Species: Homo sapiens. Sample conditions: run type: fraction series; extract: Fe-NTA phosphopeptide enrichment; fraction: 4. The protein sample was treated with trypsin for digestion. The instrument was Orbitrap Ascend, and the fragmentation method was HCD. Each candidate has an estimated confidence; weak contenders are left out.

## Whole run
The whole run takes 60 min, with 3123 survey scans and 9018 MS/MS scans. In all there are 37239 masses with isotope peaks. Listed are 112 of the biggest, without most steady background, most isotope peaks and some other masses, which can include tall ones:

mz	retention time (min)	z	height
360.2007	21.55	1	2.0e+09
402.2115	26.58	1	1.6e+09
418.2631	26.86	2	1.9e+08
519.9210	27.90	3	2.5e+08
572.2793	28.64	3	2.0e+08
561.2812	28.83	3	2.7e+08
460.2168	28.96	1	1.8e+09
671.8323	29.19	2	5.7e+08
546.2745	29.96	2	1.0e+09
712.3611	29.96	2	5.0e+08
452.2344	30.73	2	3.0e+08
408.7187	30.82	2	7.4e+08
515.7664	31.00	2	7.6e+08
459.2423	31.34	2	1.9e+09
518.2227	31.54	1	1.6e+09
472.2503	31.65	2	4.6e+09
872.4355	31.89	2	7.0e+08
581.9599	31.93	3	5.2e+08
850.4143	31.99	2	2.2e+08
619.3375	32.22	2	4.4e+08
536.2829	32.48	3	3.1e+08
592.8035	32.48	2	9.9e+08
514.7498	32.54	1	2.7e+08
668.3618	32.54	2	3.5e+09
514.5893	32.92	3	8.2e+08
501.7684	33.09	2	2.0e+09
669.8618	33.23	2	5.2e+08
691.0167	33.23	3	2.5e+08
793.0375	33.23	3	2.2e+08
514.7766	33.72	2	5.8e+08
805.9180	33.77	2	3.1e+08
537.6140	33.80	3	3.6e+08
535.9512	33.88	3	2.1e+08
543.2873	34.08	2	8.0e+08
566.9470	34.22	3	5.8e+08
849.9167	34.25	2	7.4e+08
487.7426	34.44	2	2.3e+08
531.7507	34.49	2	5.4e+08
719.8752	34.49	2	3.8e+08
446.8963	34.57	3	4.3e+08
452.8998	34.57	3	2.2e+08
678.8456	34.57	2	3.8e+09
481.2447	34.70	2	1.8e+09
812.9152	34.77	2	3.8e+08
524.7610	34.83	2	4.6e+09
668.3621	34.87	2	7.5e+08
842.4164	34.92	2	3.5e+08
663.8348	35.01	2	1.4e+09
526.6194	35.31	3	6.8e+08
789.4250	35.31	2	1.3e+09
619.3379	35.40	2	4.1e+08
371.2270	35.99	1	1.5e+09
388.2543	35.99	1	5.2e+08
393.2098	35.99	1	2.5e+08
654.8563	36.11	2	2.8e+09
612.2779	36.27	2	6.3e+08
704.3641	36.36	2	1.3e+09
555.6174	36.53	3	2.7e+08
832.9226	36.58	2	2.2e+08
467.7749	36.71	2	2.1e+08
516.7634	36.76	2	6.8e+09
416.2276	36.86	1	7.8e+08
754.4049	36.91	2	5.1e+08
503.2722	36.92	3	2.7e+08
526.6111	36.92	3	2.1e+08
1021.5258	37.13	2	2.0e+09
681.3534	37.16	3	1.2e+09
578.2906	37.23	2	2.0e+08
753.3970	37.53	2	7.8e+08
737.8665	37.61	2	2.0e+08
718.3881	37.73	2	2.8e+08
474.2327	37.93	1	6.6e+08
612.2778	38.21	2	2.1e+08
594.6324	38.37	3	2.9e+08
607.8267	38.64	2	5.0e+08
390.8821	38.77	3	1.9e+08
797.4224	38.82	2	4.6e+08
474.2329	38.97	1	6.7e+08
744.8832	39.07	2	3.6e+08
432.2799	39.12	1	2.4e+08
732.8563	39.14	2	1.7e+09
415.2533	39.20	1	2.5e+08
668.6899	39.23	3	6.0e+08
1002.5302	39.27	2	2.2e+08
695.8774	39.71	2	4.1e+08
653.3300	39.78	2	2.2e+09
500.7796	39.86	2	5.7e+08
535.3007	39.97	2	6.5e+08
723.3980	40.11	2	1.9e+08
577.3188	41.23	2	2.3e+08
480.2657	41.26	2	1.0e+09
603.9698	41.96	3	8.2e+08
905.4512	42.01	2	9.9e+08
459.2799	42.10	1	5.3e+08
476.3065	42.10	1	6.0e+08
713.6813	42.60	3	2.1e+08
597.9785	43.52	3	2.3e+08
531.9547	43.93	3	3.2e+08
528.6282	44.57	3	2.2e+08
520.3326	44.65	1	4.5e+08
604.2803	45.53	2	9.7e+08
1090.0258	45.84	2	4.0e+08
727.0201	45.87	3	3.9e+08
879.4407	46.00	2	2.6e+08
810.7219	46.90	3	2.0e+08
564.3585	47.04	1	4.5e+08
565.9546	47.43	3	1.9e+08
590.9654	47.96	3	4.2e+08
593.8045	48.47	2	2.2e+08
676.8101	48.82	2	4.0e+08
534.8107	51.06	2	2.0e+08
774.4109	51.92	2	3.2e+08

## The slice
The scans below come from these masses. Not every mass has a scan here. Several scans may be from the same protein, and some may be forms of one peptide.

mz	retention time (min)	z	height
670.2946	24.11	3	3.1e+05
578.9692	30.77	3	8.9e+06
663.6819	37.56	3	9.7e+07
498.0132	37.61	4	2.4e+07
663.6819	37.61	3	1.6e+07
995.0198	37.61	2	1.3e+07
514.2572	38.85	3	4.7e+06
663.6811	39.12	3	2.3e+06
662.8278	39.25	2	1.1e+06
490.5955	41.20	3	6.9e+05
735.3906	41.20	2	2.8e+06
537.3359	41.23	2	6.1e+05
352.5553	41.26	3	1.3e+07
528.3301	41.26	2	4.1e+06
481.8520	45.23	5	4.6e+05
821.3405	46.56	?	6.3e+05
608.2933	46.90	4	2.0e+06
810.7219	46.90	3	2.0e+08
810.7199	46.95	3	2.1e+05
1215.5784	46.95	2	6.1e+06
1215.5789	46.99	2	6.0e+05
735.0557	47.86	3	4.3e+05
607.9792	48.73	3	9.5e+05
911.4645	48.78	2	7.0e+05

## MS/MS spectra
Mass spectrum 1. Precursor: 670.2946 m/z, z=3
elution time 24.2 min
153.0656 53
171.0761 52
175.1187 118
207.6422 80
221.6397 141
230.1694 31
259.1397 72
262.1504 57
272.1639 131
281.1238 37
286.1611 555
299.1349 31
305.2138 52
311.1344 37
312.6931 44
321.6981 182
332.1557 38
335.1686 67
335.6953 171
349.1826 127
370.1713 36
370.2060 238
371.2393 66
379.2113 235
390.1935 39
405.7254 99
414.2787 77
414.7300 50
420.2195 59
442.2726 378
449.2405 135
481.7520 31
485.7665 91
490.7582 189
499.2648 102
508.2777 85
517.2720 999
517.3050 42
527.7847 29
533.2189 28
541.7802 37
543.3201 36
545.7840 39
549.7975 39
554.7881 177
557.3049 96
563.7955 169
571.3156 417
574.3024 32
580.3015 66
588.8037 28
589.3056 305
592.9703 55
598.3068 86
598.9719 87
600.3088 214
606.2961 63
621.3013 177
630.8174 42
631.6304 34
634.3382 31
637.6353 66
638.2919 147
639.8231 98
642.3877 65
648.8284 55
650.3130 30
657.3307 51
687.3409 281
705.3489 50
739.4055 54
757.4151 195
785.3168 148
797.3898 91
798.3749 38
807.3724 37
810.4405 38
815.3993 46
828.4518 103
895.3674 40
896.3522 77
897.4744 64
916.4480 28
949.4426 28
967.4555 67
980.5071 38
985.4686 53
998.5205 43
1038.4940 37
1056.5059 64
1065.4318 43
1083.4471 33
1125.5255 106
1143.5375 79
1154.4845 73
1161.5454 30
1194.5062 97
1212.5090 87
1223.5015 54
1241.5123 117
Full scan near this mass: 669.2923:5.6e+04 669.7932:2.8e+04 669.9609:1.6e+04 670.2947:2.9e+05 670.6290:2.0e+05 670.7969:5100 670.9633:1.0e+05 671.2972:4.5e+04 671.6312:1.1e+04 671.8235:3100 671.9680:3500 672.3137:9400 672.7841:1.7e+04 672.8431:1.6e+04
What it could be:
* [TMTpro]-HEVSAS[Phospho]TQST[Phospho]PASSR, probability 0.98
Source protein: Spectrin beta chain, non-erythrocytic 1 (SPTBN1, Q01082)
Fragment assignments:
175.1187,y_1
221.6397,b_1^2+
259.1397,y_5^2+
262.1504,y_2
286.1611,b_2^2+
305.2138,tag ion
332.1557,y_3-NH3
335.6953,b_3^2+
349.1826,y_3
370.2060,b_4-H2O^2+
379.2113,b_4^2+
405.7254,b_5-H2O^2+
414.2787,a_1
414.7300,b_5^2+
420.2195,y_4
442.2726,b_1
449.2405,b_6-H3PO4^2+
499.2648,y_5-H2O
517.2720,y_5
543.3201,a_2
563.7955,b_8-H3PO4^2+
571.3156,b_2
600.3088,y_6-H3PO4
637.6353,precursor-H3PO4^3+
642.3877,a_3
687.3409,y_7-H3PO4
739.4055,b_4-H2O
757.4151,b_4
785.3168,y_7
810.4405,b_5-H2O
815.3993,y_8-H3PO4
828.4518,b_5
895.3674,y_8-H2O
896.3522,y_8-NH3
897.4744,b_6-H3PO4
916.4480,y_9-H3PO4
998.5205,b_7-H3PO4
1083.4471,y_10-H3PO4
1154.4845,y_11-H3PO4
1241.5123,y_12-H3PO4

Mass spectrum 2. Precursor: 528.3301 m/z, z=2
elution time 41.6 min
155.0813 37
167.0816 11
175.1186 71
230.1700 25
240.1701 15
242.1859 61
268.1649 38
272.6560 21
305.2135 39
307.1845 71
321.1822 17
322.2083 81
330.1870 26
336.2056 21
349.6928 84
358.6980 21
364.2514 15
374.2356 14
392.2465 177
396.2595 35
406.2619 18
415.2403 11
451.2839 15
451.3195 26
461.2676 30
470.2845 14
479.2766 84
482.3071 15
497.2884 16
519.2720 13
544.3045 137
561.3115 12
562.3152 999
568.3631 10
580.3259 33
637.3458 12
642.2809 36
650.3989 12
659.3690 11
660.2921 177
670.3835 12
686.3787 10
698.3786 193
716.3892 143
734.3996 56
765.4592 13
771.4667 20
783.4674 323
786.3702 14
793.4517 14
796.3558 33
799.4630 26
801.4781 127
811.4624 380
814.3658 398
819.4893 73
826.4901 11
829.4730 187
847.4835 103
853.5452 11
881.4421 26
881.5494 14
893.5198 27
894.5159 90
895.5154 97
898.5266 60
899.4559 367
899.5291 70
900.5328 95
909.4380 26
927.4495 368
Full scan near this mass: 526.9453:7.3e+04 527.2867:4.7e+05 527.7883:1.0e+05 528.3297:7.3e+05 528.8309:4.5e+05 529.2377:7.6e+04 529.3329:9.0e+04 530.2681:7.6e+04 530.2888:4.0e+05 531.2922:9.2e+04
What it could be: no reliable match

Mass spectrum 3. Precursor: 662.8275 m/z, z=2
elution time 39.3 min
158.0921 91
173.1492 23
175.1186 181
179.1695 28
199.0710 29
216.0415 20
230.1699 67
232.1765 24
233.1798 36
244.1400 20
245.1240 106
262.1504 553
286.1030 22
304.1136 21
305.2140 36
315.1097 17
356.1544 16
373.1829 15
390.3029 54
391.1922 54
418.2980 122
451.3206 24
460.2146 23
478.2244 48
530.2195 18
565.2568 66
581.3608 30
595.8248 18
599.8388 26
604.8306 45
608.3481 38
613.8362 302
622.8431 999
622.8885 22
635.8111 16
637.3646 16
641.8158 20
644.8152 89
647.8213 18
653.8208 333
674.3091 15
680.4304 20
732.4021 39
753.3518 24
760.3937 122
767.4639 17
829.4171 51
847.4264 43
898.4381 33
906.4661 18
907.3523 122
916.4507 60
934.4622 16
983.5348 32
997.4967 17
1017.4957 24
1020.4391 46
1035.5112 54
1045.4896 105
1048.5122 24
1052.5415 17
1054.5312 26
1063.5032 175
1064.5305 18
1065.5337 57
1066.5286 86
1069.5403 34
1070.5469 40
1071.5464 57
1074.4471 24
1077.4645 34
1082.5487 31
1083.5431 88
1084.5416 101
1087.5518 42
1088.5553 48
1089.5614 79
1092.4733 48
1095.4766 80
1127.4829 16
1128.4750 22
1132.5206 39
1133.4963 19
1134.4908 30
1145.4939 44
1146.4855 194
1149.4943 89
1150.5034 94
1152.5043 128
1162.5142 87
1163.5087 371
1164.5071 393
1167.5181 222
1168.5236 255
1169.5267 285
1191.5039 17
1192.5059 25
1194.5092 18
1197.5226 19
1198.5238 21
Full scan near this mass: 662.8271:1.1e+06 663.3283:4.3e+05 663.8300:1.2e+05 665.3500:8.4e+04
What it could be:
* [TMTpro]-LY[Phospho]VSSESR, probability 0.99
Source protein: Tyrosine-protein kinase ABL1 (ABL1, P00519)
Fragment assignments:
158.0921,y_1-NH3
175.1186,y_1
216.0415,Y(ph) immonium
244.1400,y_2-H2O
245.1240,y_2-NH3
262.1504,y_2
286.1030,int. SSE-H2O
304.1136,int. SSE
305.2140,tag ion
373.1829,y_3-H2O
390.3029,a_1
391.1922,y_3
418.2980,b_1
460.2146,y_4-H2O
478.2244,y_4
565.2568,y_5
613.8362,precursor-H3PO4^2+
653.8208,precursor-H2O^2+
732.4021,a_3
760.3937,b_3
829.4171,b_4-H2O
847.4264,b_4
906.4661,a_5
907.3523,y_7
916.4507,b_5-H2O
934.4622,b_5
1035.5112,a_6
1045.4896,b_6-H2O
1063.5032,b_6
1132.5206,b_7-H2O

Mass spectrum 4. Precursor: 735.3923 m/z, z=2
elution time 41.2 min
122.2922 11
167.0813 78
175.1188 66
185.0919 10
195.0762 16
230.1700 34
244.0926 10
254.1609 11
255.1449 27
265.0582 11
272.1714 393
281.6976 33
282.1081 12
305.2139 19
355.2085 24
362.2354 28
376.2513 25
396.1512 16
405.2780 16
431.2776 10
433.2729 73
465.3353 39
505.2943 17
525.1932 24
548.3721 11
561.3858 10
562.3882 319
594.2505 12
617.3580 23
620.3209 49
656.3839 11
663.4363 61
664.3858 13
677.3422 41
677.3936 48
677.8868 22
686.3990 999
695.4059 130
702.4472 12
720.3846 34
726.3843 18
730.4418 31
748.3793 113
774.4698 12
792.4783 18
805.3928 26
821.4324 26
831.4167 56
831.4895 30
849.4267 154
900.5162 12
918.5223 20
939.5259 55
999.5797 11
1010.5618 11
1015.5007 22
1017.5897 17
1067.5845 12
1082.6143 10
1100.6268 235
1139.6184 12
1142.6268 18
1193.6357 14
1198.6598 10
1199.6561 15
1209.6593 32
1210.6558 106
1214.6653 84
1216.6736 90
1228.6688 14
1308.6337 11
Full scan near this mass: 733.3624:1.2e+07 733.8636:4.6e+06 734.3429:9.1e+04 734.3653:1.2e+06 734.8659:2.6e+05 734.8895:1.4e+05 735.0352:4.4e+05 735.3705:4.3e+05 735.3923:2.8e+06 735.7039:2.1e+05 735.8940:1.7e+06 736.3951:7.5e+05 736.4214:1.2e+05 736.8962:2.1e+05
What it could be:
* [TMTpro]-GAPSITSVT[Phospho]PR, probability 0.90
Source protein: TRAF family member-associated NF-kappa-B activator (TANK, Q92844)
Fragment assignments:
167.0813,int. PS-H2O
175.1188,y_1
185.0919,int. PS
254.1609,y_2-H2O
255.1449,y_2-NH3
272.1714,y_2
305.2139,tag ion
355.2085,y_3-H3PO4
362.2354,b_1
405.2780,a_2
433.2729,b_2
617.3580,b_4
686.3990,precursor-H3PO4^2+
702.4472,a_5
726.3843,precursor-H2O^2+
730.4418,b_5
831.4895,b_6
900.5162,b_7-H2O
918.5223,b_7
939.5259,y_9-H3PO4
999.5797,b_8-H2O
1010.5618,y_10-H3PO4
1017.5897,b_8
1100.6268,b_9-H3PO4

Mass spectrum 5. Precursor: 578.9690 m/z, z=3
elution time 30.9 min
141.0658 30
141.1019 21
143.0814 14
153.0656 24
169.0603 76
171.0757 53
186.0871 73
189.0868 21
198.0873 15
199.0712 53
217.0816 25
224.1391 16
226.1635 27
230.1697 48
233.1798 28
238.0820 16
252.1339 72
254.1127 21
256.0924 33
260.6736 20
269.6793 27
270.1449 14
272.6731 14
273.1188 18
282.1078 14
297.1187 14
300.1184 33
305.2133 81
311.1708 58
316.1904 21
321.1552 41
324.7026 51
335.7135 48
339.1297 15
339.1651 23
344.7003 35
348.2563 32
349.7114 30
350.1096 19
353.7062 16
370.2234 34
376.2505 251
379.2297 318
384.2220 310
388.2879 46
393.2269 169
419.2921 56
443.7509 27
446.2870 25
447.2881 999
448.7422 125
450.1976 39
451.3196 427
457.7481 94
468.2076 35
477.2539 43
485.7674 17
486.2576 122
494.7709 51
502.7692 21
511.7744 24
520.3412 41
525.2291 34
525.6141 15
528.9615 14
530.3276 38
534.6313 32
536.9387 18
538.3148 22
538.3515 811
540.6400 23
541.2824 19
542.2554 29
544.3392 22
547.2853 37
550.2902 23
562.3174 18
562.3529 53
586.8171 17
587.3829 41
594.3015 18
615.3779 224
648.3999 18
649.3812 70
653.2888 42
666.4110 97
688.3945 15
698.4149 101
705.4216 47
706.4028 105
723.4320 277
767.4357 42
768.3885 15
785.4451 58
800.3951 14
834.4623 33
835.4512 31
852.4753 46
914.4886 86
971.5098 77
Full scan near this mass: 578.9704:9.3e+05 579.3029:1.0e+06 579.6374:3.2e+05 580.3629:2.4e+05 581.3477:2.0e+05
What it could be:
* [TMTpro]-AAPAT[Phospho]SEGQSK[TMTpro], probability 0.70
* [TMTpro]-AAPATS[Phospho]EGQSK[TMTpro], probability 0.30
The site of the modification is ambiguous.
Source protein: Cyclin-dependent kinase 10 (CDK10, Q15131)
Fragment assignments (best match):
186.0871,int. GQ
189.0868,int. SE-CO
199.0712,int. SE-H2O
217.0816,int. SE
226.1635,y_1^2+
260.6736,y_2-H2O^2+
269.6793,y_2^2+
273.1188,int. GQS
305.2133,tag ion
324.7026,y_3-H2O^2+
348.2563,a_1
350.1096,int. PAT[Phospho]
353.7062,y_4-NH3^2+
376.2505,b_1
419.2921,a_2
447.2881,b_2
451.3196,y_1
511.7744,y_7-H3PO4^2+
520.3412,y_2-H2O
538.3515,y_2
544.3392,b_3
587.3829,a_4
615.3779,b_4
648.3999,y_3-H2O
649.3812,y_3-NH3
666.4110,y_3
698.4149,b_5-H3PO4
705.4216,y_4-H2O
706.4028,y_4-NH3
723.4320,y_4
785.4451,b_6-H3PO4
834.4623,y_5-H2O
835.4512,y_5-NH3
852.4753,y_5
914.4886,b_7-H3PO4
971.5098,b_8-H3PO4

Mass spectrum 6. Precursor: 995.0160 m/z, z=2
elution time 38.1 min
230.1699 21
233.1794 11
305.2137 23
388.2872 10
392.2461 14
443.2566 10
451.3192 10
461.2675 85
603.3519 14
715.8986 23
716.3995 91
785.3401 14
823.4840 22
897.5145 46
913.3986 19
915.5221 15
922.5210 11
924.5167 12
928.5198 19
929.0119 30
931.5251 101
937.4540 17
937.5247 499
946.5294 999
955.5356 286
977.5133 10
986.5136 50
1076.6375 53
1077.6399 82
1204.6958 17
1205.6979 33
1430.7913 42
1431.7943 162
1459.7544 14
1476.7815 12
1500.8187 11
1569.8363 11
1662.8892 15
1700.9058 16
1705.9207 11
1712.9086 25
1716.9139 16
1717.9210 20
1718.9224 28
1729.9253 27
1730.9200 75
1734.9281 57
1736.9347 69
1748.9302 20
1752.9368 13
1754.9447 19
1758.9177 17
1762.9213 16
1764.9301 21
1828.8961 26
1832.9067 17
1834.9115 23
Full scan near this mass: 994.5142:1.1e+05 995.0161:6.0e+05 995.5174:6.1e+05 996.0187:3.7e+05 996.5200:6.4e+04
What it could be:
* [TMTpro]-SS[Phospho]PEQPRPSTSK[TMTpro], probability 0.90
Source protein: Protein PML (PML, P29590)
Fragment assignments:
305.2137,tag ion
392.2461,b_1
451.3192,y_1
461.2675,b_2-H3PO4
715.8986,y_10^2+
785.3401,b_4
823.4840,y_5
913.3986,b_5
986.5136,precursor-NH3^2+
1076.6375,y_7
1204.6958,y_8
1430.7913,y_10

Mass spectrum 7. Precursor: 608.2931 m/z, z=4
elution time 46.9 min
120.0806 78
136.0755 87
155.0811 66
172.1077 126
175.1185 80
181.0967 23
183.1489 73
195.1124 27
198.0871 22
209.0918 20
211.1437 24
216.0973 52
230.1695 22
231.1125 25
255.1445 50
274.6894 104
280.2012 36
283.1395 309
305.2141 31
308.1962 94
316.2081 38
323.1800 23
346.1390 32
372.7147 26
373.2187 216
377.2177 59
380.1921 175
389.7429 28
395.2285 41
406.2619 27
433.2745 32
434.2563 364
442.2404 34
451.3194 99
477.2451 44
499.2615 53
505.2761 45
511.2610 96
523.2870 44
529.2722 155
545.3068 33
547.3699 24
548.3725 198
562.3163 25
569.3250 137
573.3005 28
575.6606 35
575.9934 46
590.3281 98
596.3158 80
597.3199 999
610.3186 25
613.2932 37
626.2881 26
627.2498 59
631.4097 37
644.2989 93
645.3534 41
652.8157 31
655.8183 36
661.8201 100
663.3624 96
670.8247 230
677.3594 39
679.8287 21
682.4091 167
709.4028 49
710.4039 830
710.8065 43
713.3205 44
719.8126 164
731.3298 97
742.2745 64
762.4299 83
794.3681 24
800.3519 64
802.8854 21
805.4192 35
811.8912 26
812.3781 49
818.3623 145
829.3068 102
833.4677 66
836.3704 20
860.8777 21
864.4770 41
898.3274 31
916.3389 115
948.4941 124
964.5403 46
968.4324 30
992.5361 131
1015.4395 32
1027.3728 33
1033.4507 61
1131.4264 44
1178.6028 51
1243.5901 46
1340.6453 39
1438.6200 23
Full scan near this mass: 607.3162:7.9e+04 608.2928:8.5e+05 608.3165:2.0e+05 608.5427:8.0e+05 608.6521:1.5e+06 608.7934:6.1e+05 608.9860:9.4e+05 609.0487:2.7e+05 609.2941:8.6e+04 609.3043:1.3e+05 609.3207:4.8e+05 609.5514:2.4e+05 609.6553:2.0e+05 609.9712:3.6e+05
What it could be:
* [TMTpro]-EYIPGQPPLSQSSDSS[Phospho]PTR, probability 0.90
* [TMTpro]-EYIPGQPPLSQSSDS[Phospho]SPTR, probability 0.05
The site of the modification is ambiguous.
Source protein: Bifunctional glutamate/proline--tRNA ligase (EPRS1, P07814)
Fragment assignments (best match):
136.0755,Y immonium
155.0811,int. PG
175.1185,y_1
183.1489,int. IP-CO
195.1124,int. PP
198.0871,int. SQ-H2O
211.1437,int. IP
216.0973,int. SQ
283.1395,int. PGQ
305.2141,tag ion
308.1962,int. PPL
373.2187,y_3
380.1921,int. PGQP
395.2285,int. PPLS
406.2619,a_1
434.2563,b_1
442.2404,y_4-H3PO4
477.2451,int. PGQPP
523.2870,int. PPLSQ
529.2722,y_5-H3PO4
569.3250,a_2
590.3281,int. PGQPPL
597.3199,b_2
610.3186,int. PPLSQS
627.2498,y_5
644.2989,y_6-H3PO4
670.8247,y_13-H3PO4^2+
682.4091,a_3
710.4039,b_3
710.8065,y_13-H2O^2+
719.8126,y_13^2+
731.3298,y_7-H3PO4
742.2745,y_6
811.8912,y_16-H3PO4^2+
818.3623,y_8-H3PO4
829.3068,y_7
860.8777,y_16^2+
864.4770,b_5
898.3274,y_8-H2O
916.3389,y_8
964.5403,a_6
992.5361,b_6
1027.3728,y_9-NH3
1033.4507,y_10-H3PO4
1131.4264,y_10
1243.5901,y_12-H3PO4
1340.6453,y_13-H3PO4
1438.6200,y_13

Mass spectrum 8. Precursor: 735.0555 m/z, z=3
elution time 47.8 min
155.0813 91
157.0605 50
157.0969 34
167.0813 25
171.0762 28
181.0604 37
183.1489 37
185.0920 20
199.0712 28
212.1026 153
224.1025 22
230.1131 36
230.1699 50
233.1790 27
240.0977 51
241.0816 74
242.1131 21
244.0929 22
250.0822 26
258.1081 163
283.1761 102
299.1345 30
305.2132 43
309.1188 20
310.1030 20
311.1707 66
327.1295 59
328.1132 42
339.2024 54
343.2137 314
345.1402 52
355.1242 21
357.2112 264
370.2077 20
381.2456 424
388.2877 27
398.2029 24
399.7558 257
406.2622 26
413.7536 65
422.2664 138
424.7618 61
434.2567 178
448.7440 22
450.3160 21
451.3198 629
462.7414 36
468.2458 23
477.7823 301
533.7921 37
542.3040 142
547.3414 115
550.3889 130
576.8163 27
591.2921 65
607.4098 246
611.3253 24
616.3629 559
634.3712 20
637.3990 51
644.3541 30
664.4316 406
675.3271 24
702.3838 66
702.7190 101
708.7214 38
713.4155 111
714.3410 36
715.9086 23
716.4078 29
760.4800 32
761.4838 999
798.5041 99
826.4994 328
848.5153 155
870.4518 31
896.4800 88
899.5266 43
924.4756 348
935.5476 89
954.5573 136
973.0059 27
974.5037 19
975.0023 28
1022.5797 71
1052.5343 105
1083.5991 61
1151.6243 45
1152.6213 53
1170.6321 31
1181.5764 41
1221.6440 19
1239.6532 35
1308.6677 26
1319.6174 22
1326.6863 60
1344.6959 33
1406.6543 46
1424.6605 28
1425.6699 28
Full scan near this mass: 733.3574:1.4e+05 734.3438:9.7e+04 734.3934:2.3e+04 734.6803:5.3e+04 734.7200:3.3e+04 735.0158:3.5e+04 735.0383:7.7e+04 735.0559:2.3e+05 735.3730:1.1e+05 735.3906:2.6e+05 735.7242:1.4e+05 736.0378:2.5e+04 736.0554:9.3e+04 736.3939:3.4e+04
What it could be:
* [TMTpro]-ELS[Phospho]PLQESSSPGGVK[TMTpro], probability 0.99
Source protein: Myosin light chain kinase 3 (MYLK3, Q32MK0)
Fragment assignments:
155.0813,int. PG
157.0969,int. GV
167.0813,int. SP-H2O
185.0920,int. SP
212.1026,int. PGG
224.1025,int. SPG-H2O
230.1131,int. QE-CO
240.0977,int. QE-H2O
242.1131,int. SPG
258.1081,int. QE
299.1345,int. SPGG
305.2132,tag ion
311.1707,int. PGGV
327.1295,int. QES-H2O
339.2024,int. PLQ
345.1402,int. QES
381.2456,y_5^2+
406.2622,a_1
424.7618,y_6^2+
434.2567,b_1
451.3198,y_1
468.2458,int. PLQE
547.3414,b_2
550.3889,y_2
607.4098,y_3
616.3629,b_3-H3PO4
664.4316,y_4
713.4155,b_4-H3PO4
714.3410,b_3
761.4838,y_5
826.4994,b_5-H3PO4
848.5153,y_6
896.4800,a_5
924.4756,b_5
935.5476,y_7
954.5573,b_6-H3PO4
1022.5797,y_8
1052.5343,b_6
1083.5991,b_7-H3PO4
1151.6243,y_9
1152.6213,y_9 isotope
1170.6321,b_8-H3PO4
1181.5764,b_7
1344.6959,b_10-H3PO4
1424.6605,b_10-H2O
1425.6699,b_10-H2O isotope

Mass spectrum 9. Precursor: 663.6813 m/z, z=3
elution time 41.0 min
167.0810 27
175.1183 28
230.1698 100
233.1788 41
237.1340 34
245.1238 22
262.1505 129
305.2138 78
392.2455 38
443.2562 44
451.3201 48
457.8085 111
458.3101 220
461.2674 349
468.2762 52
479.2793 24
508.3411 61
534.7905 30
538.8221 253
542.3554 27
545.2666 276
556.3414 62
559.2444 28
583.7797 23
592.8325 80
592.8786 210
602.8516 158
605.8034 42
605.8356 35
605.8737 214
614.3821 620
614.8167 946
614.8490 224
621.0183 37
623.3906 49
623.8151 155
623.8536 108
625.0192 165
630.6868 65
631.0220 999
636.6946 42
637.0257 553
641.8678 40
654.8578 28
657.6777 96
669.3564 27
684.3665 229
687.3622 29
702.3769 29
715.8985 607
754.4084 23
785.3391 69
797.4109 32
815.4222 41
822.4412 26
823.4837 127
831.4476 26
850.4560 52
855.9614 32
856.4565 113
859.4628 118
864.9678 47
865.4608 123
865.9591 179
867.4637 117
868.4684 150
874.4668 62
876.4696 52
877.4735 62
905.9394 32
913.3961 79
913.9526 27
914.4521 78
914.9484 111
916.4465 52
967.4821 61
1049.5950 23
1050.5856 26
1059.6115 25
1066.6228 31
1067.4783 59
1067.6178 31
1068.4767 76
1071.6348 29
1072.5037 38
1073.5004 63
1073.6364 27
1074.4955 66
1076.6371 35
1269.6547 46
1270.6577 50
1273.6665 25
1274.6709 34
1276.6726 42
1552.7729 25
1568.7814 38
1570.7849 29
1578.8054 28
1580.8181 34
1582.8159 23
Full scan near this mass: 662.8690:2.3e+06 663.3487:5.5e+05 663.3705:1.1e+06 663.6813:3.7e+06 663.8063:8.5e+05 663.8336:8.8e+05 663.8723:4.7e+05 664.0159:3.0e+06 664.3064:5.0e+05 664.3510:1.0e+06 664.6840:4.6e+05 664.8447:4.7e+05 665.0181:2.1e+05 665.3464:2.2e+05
Same neutral mass as scan 6, at another charge, but 3 min later. Shared peaks include that scan's b_1, b_4, b_5, y_1, y_5, y_7 and y_10^2+.
What it could be:
* [TMTpro]-SS[Phospho]PEQPRPSTSK[TMTpro], probability 0.98
Source protein: Protein PML (PML, P29590)
Fragment assignments:
305.2138,tag ion
392.2455,b_1
451.3201,y_1
461.2674,b_2-H3PO4
534.7905,b_7-H3PO4^2+
538.8221,y_7^2+
559.2444,b_2
583.7797,b_7^2+
602.8516,y_8^2+
631.0220,precursor-H3PO4^3+
657.6777,precursor-H2O^3+
687.3622,b_4-H3PO4
715.8985,y_10^2+
785.3391,b_4
815.4222,b_5-H3PO4
823.4837,y_5
913.3961,b_5
1059.6115,y_7-NH3
1076.6371,y_7

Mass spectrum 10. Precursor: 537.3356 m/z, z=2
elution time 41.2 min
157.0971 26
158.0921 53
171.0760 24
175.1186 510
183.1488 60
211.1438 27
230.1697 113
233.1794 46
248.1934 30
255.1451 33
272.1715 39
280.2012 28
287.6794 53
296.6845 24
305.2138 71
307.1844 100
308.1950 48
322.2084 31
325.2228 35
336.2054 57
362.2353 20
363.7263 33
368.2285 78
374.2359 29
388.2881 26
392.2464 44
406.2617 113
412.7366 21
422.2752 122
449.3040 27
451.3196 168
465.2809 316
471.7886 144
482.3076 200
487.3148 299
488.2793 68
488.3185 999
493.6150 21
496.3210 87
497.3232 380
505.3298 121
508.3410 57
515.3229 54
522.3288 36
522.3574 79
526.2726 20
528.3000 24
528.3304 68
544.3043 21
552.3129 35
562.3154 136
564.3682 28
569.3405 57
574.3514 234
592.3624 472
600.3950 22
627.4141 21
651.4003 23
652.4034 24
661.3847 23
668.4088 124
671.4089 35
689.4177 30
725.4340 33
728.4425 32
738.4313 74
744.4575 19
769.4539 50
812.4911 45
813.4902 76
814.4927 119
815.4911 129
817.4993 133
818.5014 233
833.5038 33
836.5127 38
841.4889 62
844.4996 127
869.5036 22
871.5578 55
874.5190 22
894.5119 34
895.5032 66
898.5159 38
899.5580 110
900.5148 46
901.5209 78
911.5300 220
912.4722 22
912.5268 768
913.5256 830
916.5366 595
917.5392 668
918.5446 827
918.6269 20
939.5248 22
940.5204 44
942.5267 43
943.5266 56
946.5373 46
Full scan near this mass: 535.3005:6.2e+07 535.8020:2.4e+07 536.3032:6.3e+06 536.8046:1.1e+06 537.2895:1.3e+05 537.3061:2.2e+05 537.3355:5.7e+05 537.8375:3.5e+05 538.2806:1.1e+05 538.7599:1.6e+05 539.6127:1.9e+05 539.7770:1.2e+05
What it could be:
* [TMTpro]-TVSPPIR, probability 0.60
* other, probability 0.40
Source protein: LIM domain and actin-binding protein 1 (LIMA1, Q9UHB6), if the peptide is right
Fragment assignments:
158.0921,y_1-NH3
175.1186,y_1
305.2138,tag ion
308.1950,int. PPI
368.2285,y_3-NH3
406.2617,b_1
465.2809,y_4-NH3
482.3076,y_4
487.3148,b_2-H2O
505.3298,b_2
528.3304,precursor-H2O^2+
552.3129,y_5-NH3
564.3682,a_3
569.3405,y_5
574.3514,b_3-H2O
592.3624,b_3
668.4088,y_6
671.4089,b_4-H2O
689.4177,b_4
871.5578,a_6
899.5580,b_6

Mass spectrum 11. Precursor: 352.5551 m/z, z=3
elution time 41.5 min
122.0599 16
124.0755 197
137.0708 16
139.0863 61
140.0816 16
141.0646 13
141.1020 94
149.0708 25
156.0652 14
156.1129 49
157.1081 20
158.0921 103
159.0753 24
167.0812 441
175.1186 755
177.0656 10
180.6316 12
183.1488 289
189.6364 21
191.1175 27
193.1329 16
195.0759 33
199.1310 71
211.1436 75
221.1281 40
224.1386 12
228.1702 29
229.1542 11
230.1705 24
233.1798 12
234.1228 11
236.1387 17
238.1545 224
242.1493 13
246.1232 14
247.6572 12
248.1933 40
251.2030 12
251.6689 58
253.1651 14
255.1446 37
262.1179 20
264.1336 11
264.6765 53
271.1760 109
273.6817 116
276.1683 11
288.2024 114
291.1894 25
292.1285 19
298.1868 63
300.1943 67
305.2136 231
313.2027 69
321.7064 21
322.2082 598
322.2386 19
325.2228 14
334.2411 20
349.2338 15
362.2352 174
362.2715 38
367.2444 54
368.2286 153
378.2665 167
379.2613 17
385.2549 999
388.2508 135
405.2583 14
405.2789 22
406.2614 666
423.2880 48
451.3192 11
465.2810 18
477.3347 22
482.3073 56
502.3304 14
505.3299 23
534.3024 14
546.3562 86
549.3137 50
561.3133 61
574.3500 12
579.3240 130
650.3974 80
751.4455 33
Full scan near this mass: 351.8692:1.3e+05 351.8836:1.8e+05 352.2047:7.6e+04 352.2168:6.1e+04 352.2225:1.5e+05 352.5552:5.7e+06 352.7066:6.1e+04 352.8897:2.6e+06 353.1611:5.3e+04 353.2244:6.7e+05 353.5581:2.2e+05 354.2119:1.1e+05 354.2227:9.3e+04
What it could be:
* [TMTpro]-TVS[Dehydrated]PPIR, probability 0.90
Source protein: LIM domain and actin-binding protein 1 (LIMA1, Q9UHB6)
Fragment assignments:
139.0863,int. S[Dehydrated]P-CO
149.0708,int. S[Dehydrated]P-H2O
157.1081,y_1-H2O
158.0921,y_1-NH3
167.0812,int. S[Dehydrated]P
175.1186,y_1
183.1488,int. PI-CO
193.1329,y_3^2+
211.1436,int. PI
246.1232,int. S[Dehydrated]PP-H2O
264.1336,int. S[Dehydrated]PP
271.1760,y_2-NH3
276.1683,y_5^2+
288.2024,y_2
305.2136,tag ion
367.2444,y_3-H2O
368.2286,y_3-NH3
378.2665,a_1
385.2549,y_3
406.2614,b_1
465.2810,y_4-NH3
477.3347,a_2
482.3073,y_4
505.3299,b_2
534.3024,y_5-NH3
546.3562,a_3
574.3500,b_3
650.3974,y_6

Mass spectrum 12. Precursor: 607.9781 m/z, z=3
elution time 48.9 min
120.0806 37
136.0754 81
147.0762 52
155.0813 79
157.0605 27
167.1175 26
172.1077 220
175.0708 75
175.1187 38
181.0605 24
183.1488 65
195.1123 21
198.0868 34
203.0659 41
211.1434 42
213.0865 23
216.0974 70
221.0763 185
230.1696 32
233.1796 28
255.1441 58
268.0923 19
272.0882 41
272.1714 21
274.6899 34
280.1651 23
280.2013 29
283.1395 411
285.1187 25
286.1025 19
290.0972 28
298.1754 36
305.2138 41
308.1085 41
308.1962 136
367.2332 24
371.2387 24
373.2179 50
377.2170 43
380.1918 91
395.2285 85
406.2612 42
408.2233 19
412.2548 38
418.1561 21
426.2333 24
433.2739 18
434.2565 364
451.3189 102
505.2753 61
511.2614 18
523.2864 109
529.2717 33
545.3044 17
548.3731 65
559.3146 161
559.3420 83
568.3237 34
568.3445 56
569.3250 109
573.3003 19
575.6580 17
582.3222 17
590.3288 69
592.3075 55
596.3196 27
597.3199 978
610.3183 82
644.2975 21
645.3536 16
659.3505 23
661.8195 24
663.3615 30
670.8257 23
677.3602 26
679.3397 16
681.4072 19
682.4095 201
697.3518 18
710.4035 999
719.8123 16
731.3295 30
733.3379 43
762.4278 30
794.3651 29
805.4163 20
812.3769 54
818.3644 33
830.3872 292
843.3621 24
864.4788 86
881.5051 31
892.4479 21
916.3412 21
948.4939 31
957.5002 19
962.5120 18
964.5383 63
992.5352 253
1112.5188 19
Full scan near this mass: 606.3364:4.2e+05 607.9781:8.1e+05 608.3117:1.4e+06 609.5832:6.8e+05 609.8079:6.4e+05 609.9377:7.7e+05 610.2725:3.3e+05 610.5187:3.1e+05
Relative to scan 7, this peptide measures about 608.23 Da lighter. The peaks in common include that scan's b_1, b_2, b_3, b_5 and b_6. Shifted by that mass: that scan's y_7 to 221.0763 (y_2 here), y_8 to 308.1085 (y_3 here), y_13 to 830.3872 (y_8 here).
What it could be:
* [TMTpro]-EYIPGQPPLSQSSD, probability 0.99
Source protein: Bifunctional glutamate/proline--tRNA ligase (EPRS1, P07814)
Fragment assignments:
136.0754,Y immonium
147.0762,int. SS-CO
155.0813,int. PG
157.0605,int. SS-H2O
167.1175,int. PP-CO
175.0708,int. SS
183.1488,int. IP-CO
195.1123,int. PP
198.0868,int. SQ-H2O
203.0659,y_2-H2O
211.1434,int. IP
216.0974,int. SQ
221.0763,y_2
280.1651,int. PLS-H2O
283.1395,int. PGQ
290.0972,y_3-H2O
298.1754,int. PLS
305.2138,tag ion
308.1085,y_3
308.1962,int. PPL
380.1918,int. PGQP
395.2285,int. PPLS
406.2612,a_1
418.1561,y_4-H2O
426.2333,int. PLSQ
434.2565,b_1
523.2864,int. PPLSQ
569.3250,a_2
590.3288,int. PGQPPL
597.3199,b_2
610.3183,int. PPLSQS
682.4095,a_3
710.4035,b_3
733.3379,y_7
812.3769,y_8-H2O
830.3872,y_8
864.4788,b_5
964.5383,a_6
992.5352,b_6
1112.5188,y_11

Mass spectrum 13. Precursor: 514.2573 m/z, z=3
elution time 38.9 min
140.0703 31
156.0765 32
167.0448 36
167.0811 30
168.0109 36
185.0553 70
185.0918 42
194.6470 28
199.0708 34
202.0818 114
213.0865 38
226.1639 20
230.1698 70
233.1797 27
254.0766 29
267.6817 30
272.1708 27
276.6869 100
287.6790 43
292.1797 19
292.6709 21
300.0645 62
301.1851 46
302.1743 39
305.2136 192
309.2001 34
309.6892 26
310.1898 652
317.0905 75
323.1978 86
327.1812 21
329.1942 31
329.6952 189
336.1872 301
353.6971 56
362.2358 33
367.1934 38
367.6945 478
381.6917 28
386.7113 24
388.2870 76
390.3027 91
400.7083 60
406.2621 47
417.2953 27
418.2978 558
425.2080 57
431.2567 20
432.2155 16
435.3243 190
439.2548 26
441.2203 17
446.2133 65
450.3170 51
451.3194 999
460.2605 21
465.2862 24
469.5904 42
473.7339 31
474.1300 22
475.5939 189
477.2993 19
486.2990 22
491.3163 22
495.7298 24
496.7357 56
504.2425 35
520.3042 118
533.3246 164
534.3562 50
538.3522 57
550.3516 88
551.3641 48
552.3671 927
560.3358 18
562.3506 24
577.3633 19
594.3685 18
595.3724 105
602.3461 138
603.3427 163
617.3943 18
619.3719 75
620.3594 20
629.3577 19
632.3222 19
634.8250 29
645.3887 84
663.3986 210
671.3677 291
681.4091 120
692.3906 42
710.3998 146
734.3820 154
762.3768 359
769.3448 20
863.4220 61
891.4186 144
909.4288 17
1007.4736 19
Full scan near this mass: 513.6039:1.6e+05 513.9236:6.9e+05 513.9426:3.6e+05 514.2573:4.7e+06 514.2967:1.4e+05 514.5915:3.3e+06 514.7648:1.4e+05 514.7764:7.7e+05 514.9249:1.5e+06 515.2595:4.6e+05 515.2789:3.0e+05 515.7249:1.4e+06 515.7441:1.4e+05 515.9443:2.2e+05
What it could be:
* [TMTpro]-TNT[Phospho]MNGSK[TMTpro], probability 0.80
* other, probability 0.20
Fragment assignments:
226.1639,y_1^2+
305.2136,tag ion
406.2621,b_1
451.3194,y_1
520.3042,b_2
538.3522,y_2
577.3633,y_3-H2O
595.3724,y_3
603.3427,b_3-H3PO4
692.3906,y_4-NH3
734.3820,b_4-H3PO4

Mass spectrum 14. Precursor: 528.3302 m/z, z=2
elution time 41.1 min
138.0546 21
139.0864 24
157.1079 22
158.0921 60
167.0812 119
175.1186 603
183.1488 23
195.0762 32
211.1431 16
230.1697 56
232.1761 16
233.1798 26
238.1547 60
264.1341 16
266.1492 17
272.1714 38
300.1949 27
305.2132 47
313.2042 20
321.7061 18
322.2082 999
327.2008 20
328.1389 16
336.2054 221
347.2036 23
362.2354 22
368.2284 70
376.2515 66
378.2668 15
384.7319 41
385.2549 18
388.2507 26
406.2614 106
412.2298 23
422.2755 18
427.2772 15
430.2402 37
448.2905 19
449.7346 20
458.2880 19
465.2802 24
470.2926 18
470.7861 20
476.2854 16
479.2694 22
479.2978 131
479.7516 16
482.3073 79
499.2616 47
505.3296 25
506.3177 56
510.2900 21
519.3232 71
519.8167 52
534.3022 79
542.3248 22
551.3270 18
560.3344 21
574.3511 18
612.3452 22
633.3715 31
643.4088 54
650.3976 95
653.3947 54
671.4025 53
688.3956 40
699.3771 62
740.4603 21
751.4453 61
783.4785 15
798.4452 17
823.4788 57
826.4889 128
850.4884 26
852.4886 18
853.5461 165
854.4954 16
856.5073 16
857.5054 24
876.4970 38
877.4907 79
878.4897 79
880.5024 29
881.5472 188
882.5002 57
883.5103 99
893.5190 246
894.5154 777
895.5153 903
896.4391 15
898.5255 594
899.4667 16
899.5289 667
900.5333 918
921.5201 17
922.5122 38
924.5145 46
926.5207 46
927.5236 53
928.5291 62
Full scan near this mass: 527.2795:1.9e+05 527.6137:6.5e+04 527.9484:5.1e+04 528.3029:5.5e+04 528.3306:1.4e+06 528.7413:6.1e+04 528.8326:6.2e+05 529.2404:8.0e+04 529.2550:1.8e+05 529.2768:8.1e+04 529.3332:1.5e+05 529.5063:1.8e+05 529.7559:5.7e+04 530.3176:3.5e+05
The same neutral mass as scan 11, at another charge and at about the same time. The peaks in common include that scan's b_1, b_2, b_3, y_1, y_3, y_4 and y_6.
What it could be:
* [TMTpro]-TVS[Dehydrated]PPIR, probability 0.90
Source protein: LIM domain and actin-binding protein 1 (LIMA1, Q9UHB6)
Fragment assignments:
157.1079,y_1-H2O
158.0921,y_1-NH3
175.1186,y_1
305.2132,tag ion
368.2284,y_3-NH3
378.2668,a_1
385.2549,y_3
406.2614,b_1
465.2802,y_4-NH3
482.3073,y_4
505.3296,b_2
519.3232,precursor-H2O^2+
519.8167,precursor-NH3^2+
534.3022,y_5-NH3
551.3270,y_5
574.3511,b_3
633.3715,y_6-NH3
643.4088,a_4
650.3976,y_6
653.3947,b_4-H2O
671.4025,b_4
853.5461,a_6
881.5472,b_6

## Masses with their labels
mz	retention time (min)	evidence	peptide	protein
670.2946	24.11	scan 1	[TMTpro]-HEVSAS[Phospho]TQST[Phospho]PASSR	SPTBN1
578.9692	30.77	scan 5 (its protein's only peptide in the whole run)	[TMTpro]-AAPAT[Phospho]SEGQSK[TMTpro] (site uncertain)	CDK10 (rests on one peptide)
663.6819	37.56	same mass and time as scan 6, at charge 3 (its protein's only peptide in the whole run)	[TMTpro]-SS[Phospho]PEQPRPSTSK[TMTpro]	PML (rests on one peptide)
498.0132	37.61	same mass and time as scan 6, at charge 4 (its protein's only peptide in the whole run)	[TMTpro]-SS[Phospho]PEQPRPSTSK[TMTpro]	PML (rests on one peptide)
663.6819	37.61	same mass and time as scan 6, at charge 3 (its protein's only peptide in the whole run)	[TMTpro]-SS[Phospho]PEQPRPSTSK[TMTpro]	PML (rests on one peptide)
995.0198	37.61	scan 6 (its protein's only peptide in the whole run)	[TMTpro]-SS[Phospho]PEQPRPSTSK[TMTpro]	PML (rests on one peptide)
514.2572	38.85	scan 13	[TMTpro]-TNT[Phospho]MNGSK[TMTpro] (uncertain)	-
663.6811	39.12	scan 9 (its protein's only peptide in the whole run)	[TMTpro]-SS[Phospho]PEQPRPSTSK[TMTpro]	PML (rests on one peptide)
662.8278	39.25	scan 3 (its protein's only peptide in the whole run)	[TMTpro]-LY[Phospho]VSSESR	ABL1 (rests on one peptide)
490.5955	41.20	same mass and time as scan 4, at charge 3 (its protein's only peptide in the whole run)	[TMTpro]-GAPSITSVT[Phospho]PR	TANK (rests on one peptide)
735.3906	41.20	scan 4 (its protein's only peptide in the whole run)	[TMTpro]-GAPSITSVT[Phospho]PR	TANK (rests on one peptide)
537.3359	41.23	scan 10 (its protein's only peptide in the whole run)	[TMTpro]-TVSPPIR (uncertain)	LIMA1, if the peptide is right (rests on one peptide)
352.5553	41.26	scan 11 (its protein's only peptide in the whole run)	[TMTpro]-TVS[Dehydrated]PPIR	LIMA1 (rests on one peptide)
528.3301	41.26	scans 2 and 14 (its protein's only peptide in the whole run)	[TMTpro]-TVS[Dehydrated]PPIR	LIMA1 (rests on one peptide)
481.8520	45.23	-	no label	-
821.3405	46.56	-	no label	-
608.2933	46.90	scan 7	[TMTpro]-EYIPGQPPLSQSSDSS[Phospho]PTR (site uncertain)	EPRS1
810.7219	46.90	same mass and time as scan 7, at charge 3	[TMTpro]-EYIPGQPPLSQSSDSS[Phospho]PTR (site uncertain)	EPRS1
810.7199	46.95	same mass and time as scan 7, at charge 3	[TMTpro]-EYIPGQPPLSQSSDSS[Phospho]PTR (site uncertain)	EPRS1
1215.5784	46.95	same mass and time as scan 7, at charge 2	[TMTpro]-EYIPGQPPLSQSSDSS[Phospho]PTR (site uncertain)	EPRS1
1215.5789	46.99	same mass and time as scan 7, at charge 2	[TMTpro]-EYIPGQPPLSQSSDSS[Phospho]PTR (site uncertain)	EPRS1
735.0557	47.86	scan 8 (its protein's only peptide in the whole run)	[TMTpro]-ELS[Phospho]PLQESSSPGGVK[TMTpro]	MYLK3 (rests on one peptide)
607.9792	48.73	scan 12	[TMTpro]-EYIPGQPPLSQSSD	EPRS1
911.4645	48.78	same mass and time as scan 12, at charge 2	[TMTpro]-EYIPGQPPLSQSSD	EPRS1

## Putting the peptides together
- Scans 7 and 12: 2 peptides of Bifunctional glutamate/proline--tRNA ligase (EPRS1, P07814). These scans cover residues 871-889 of its 1512 residues.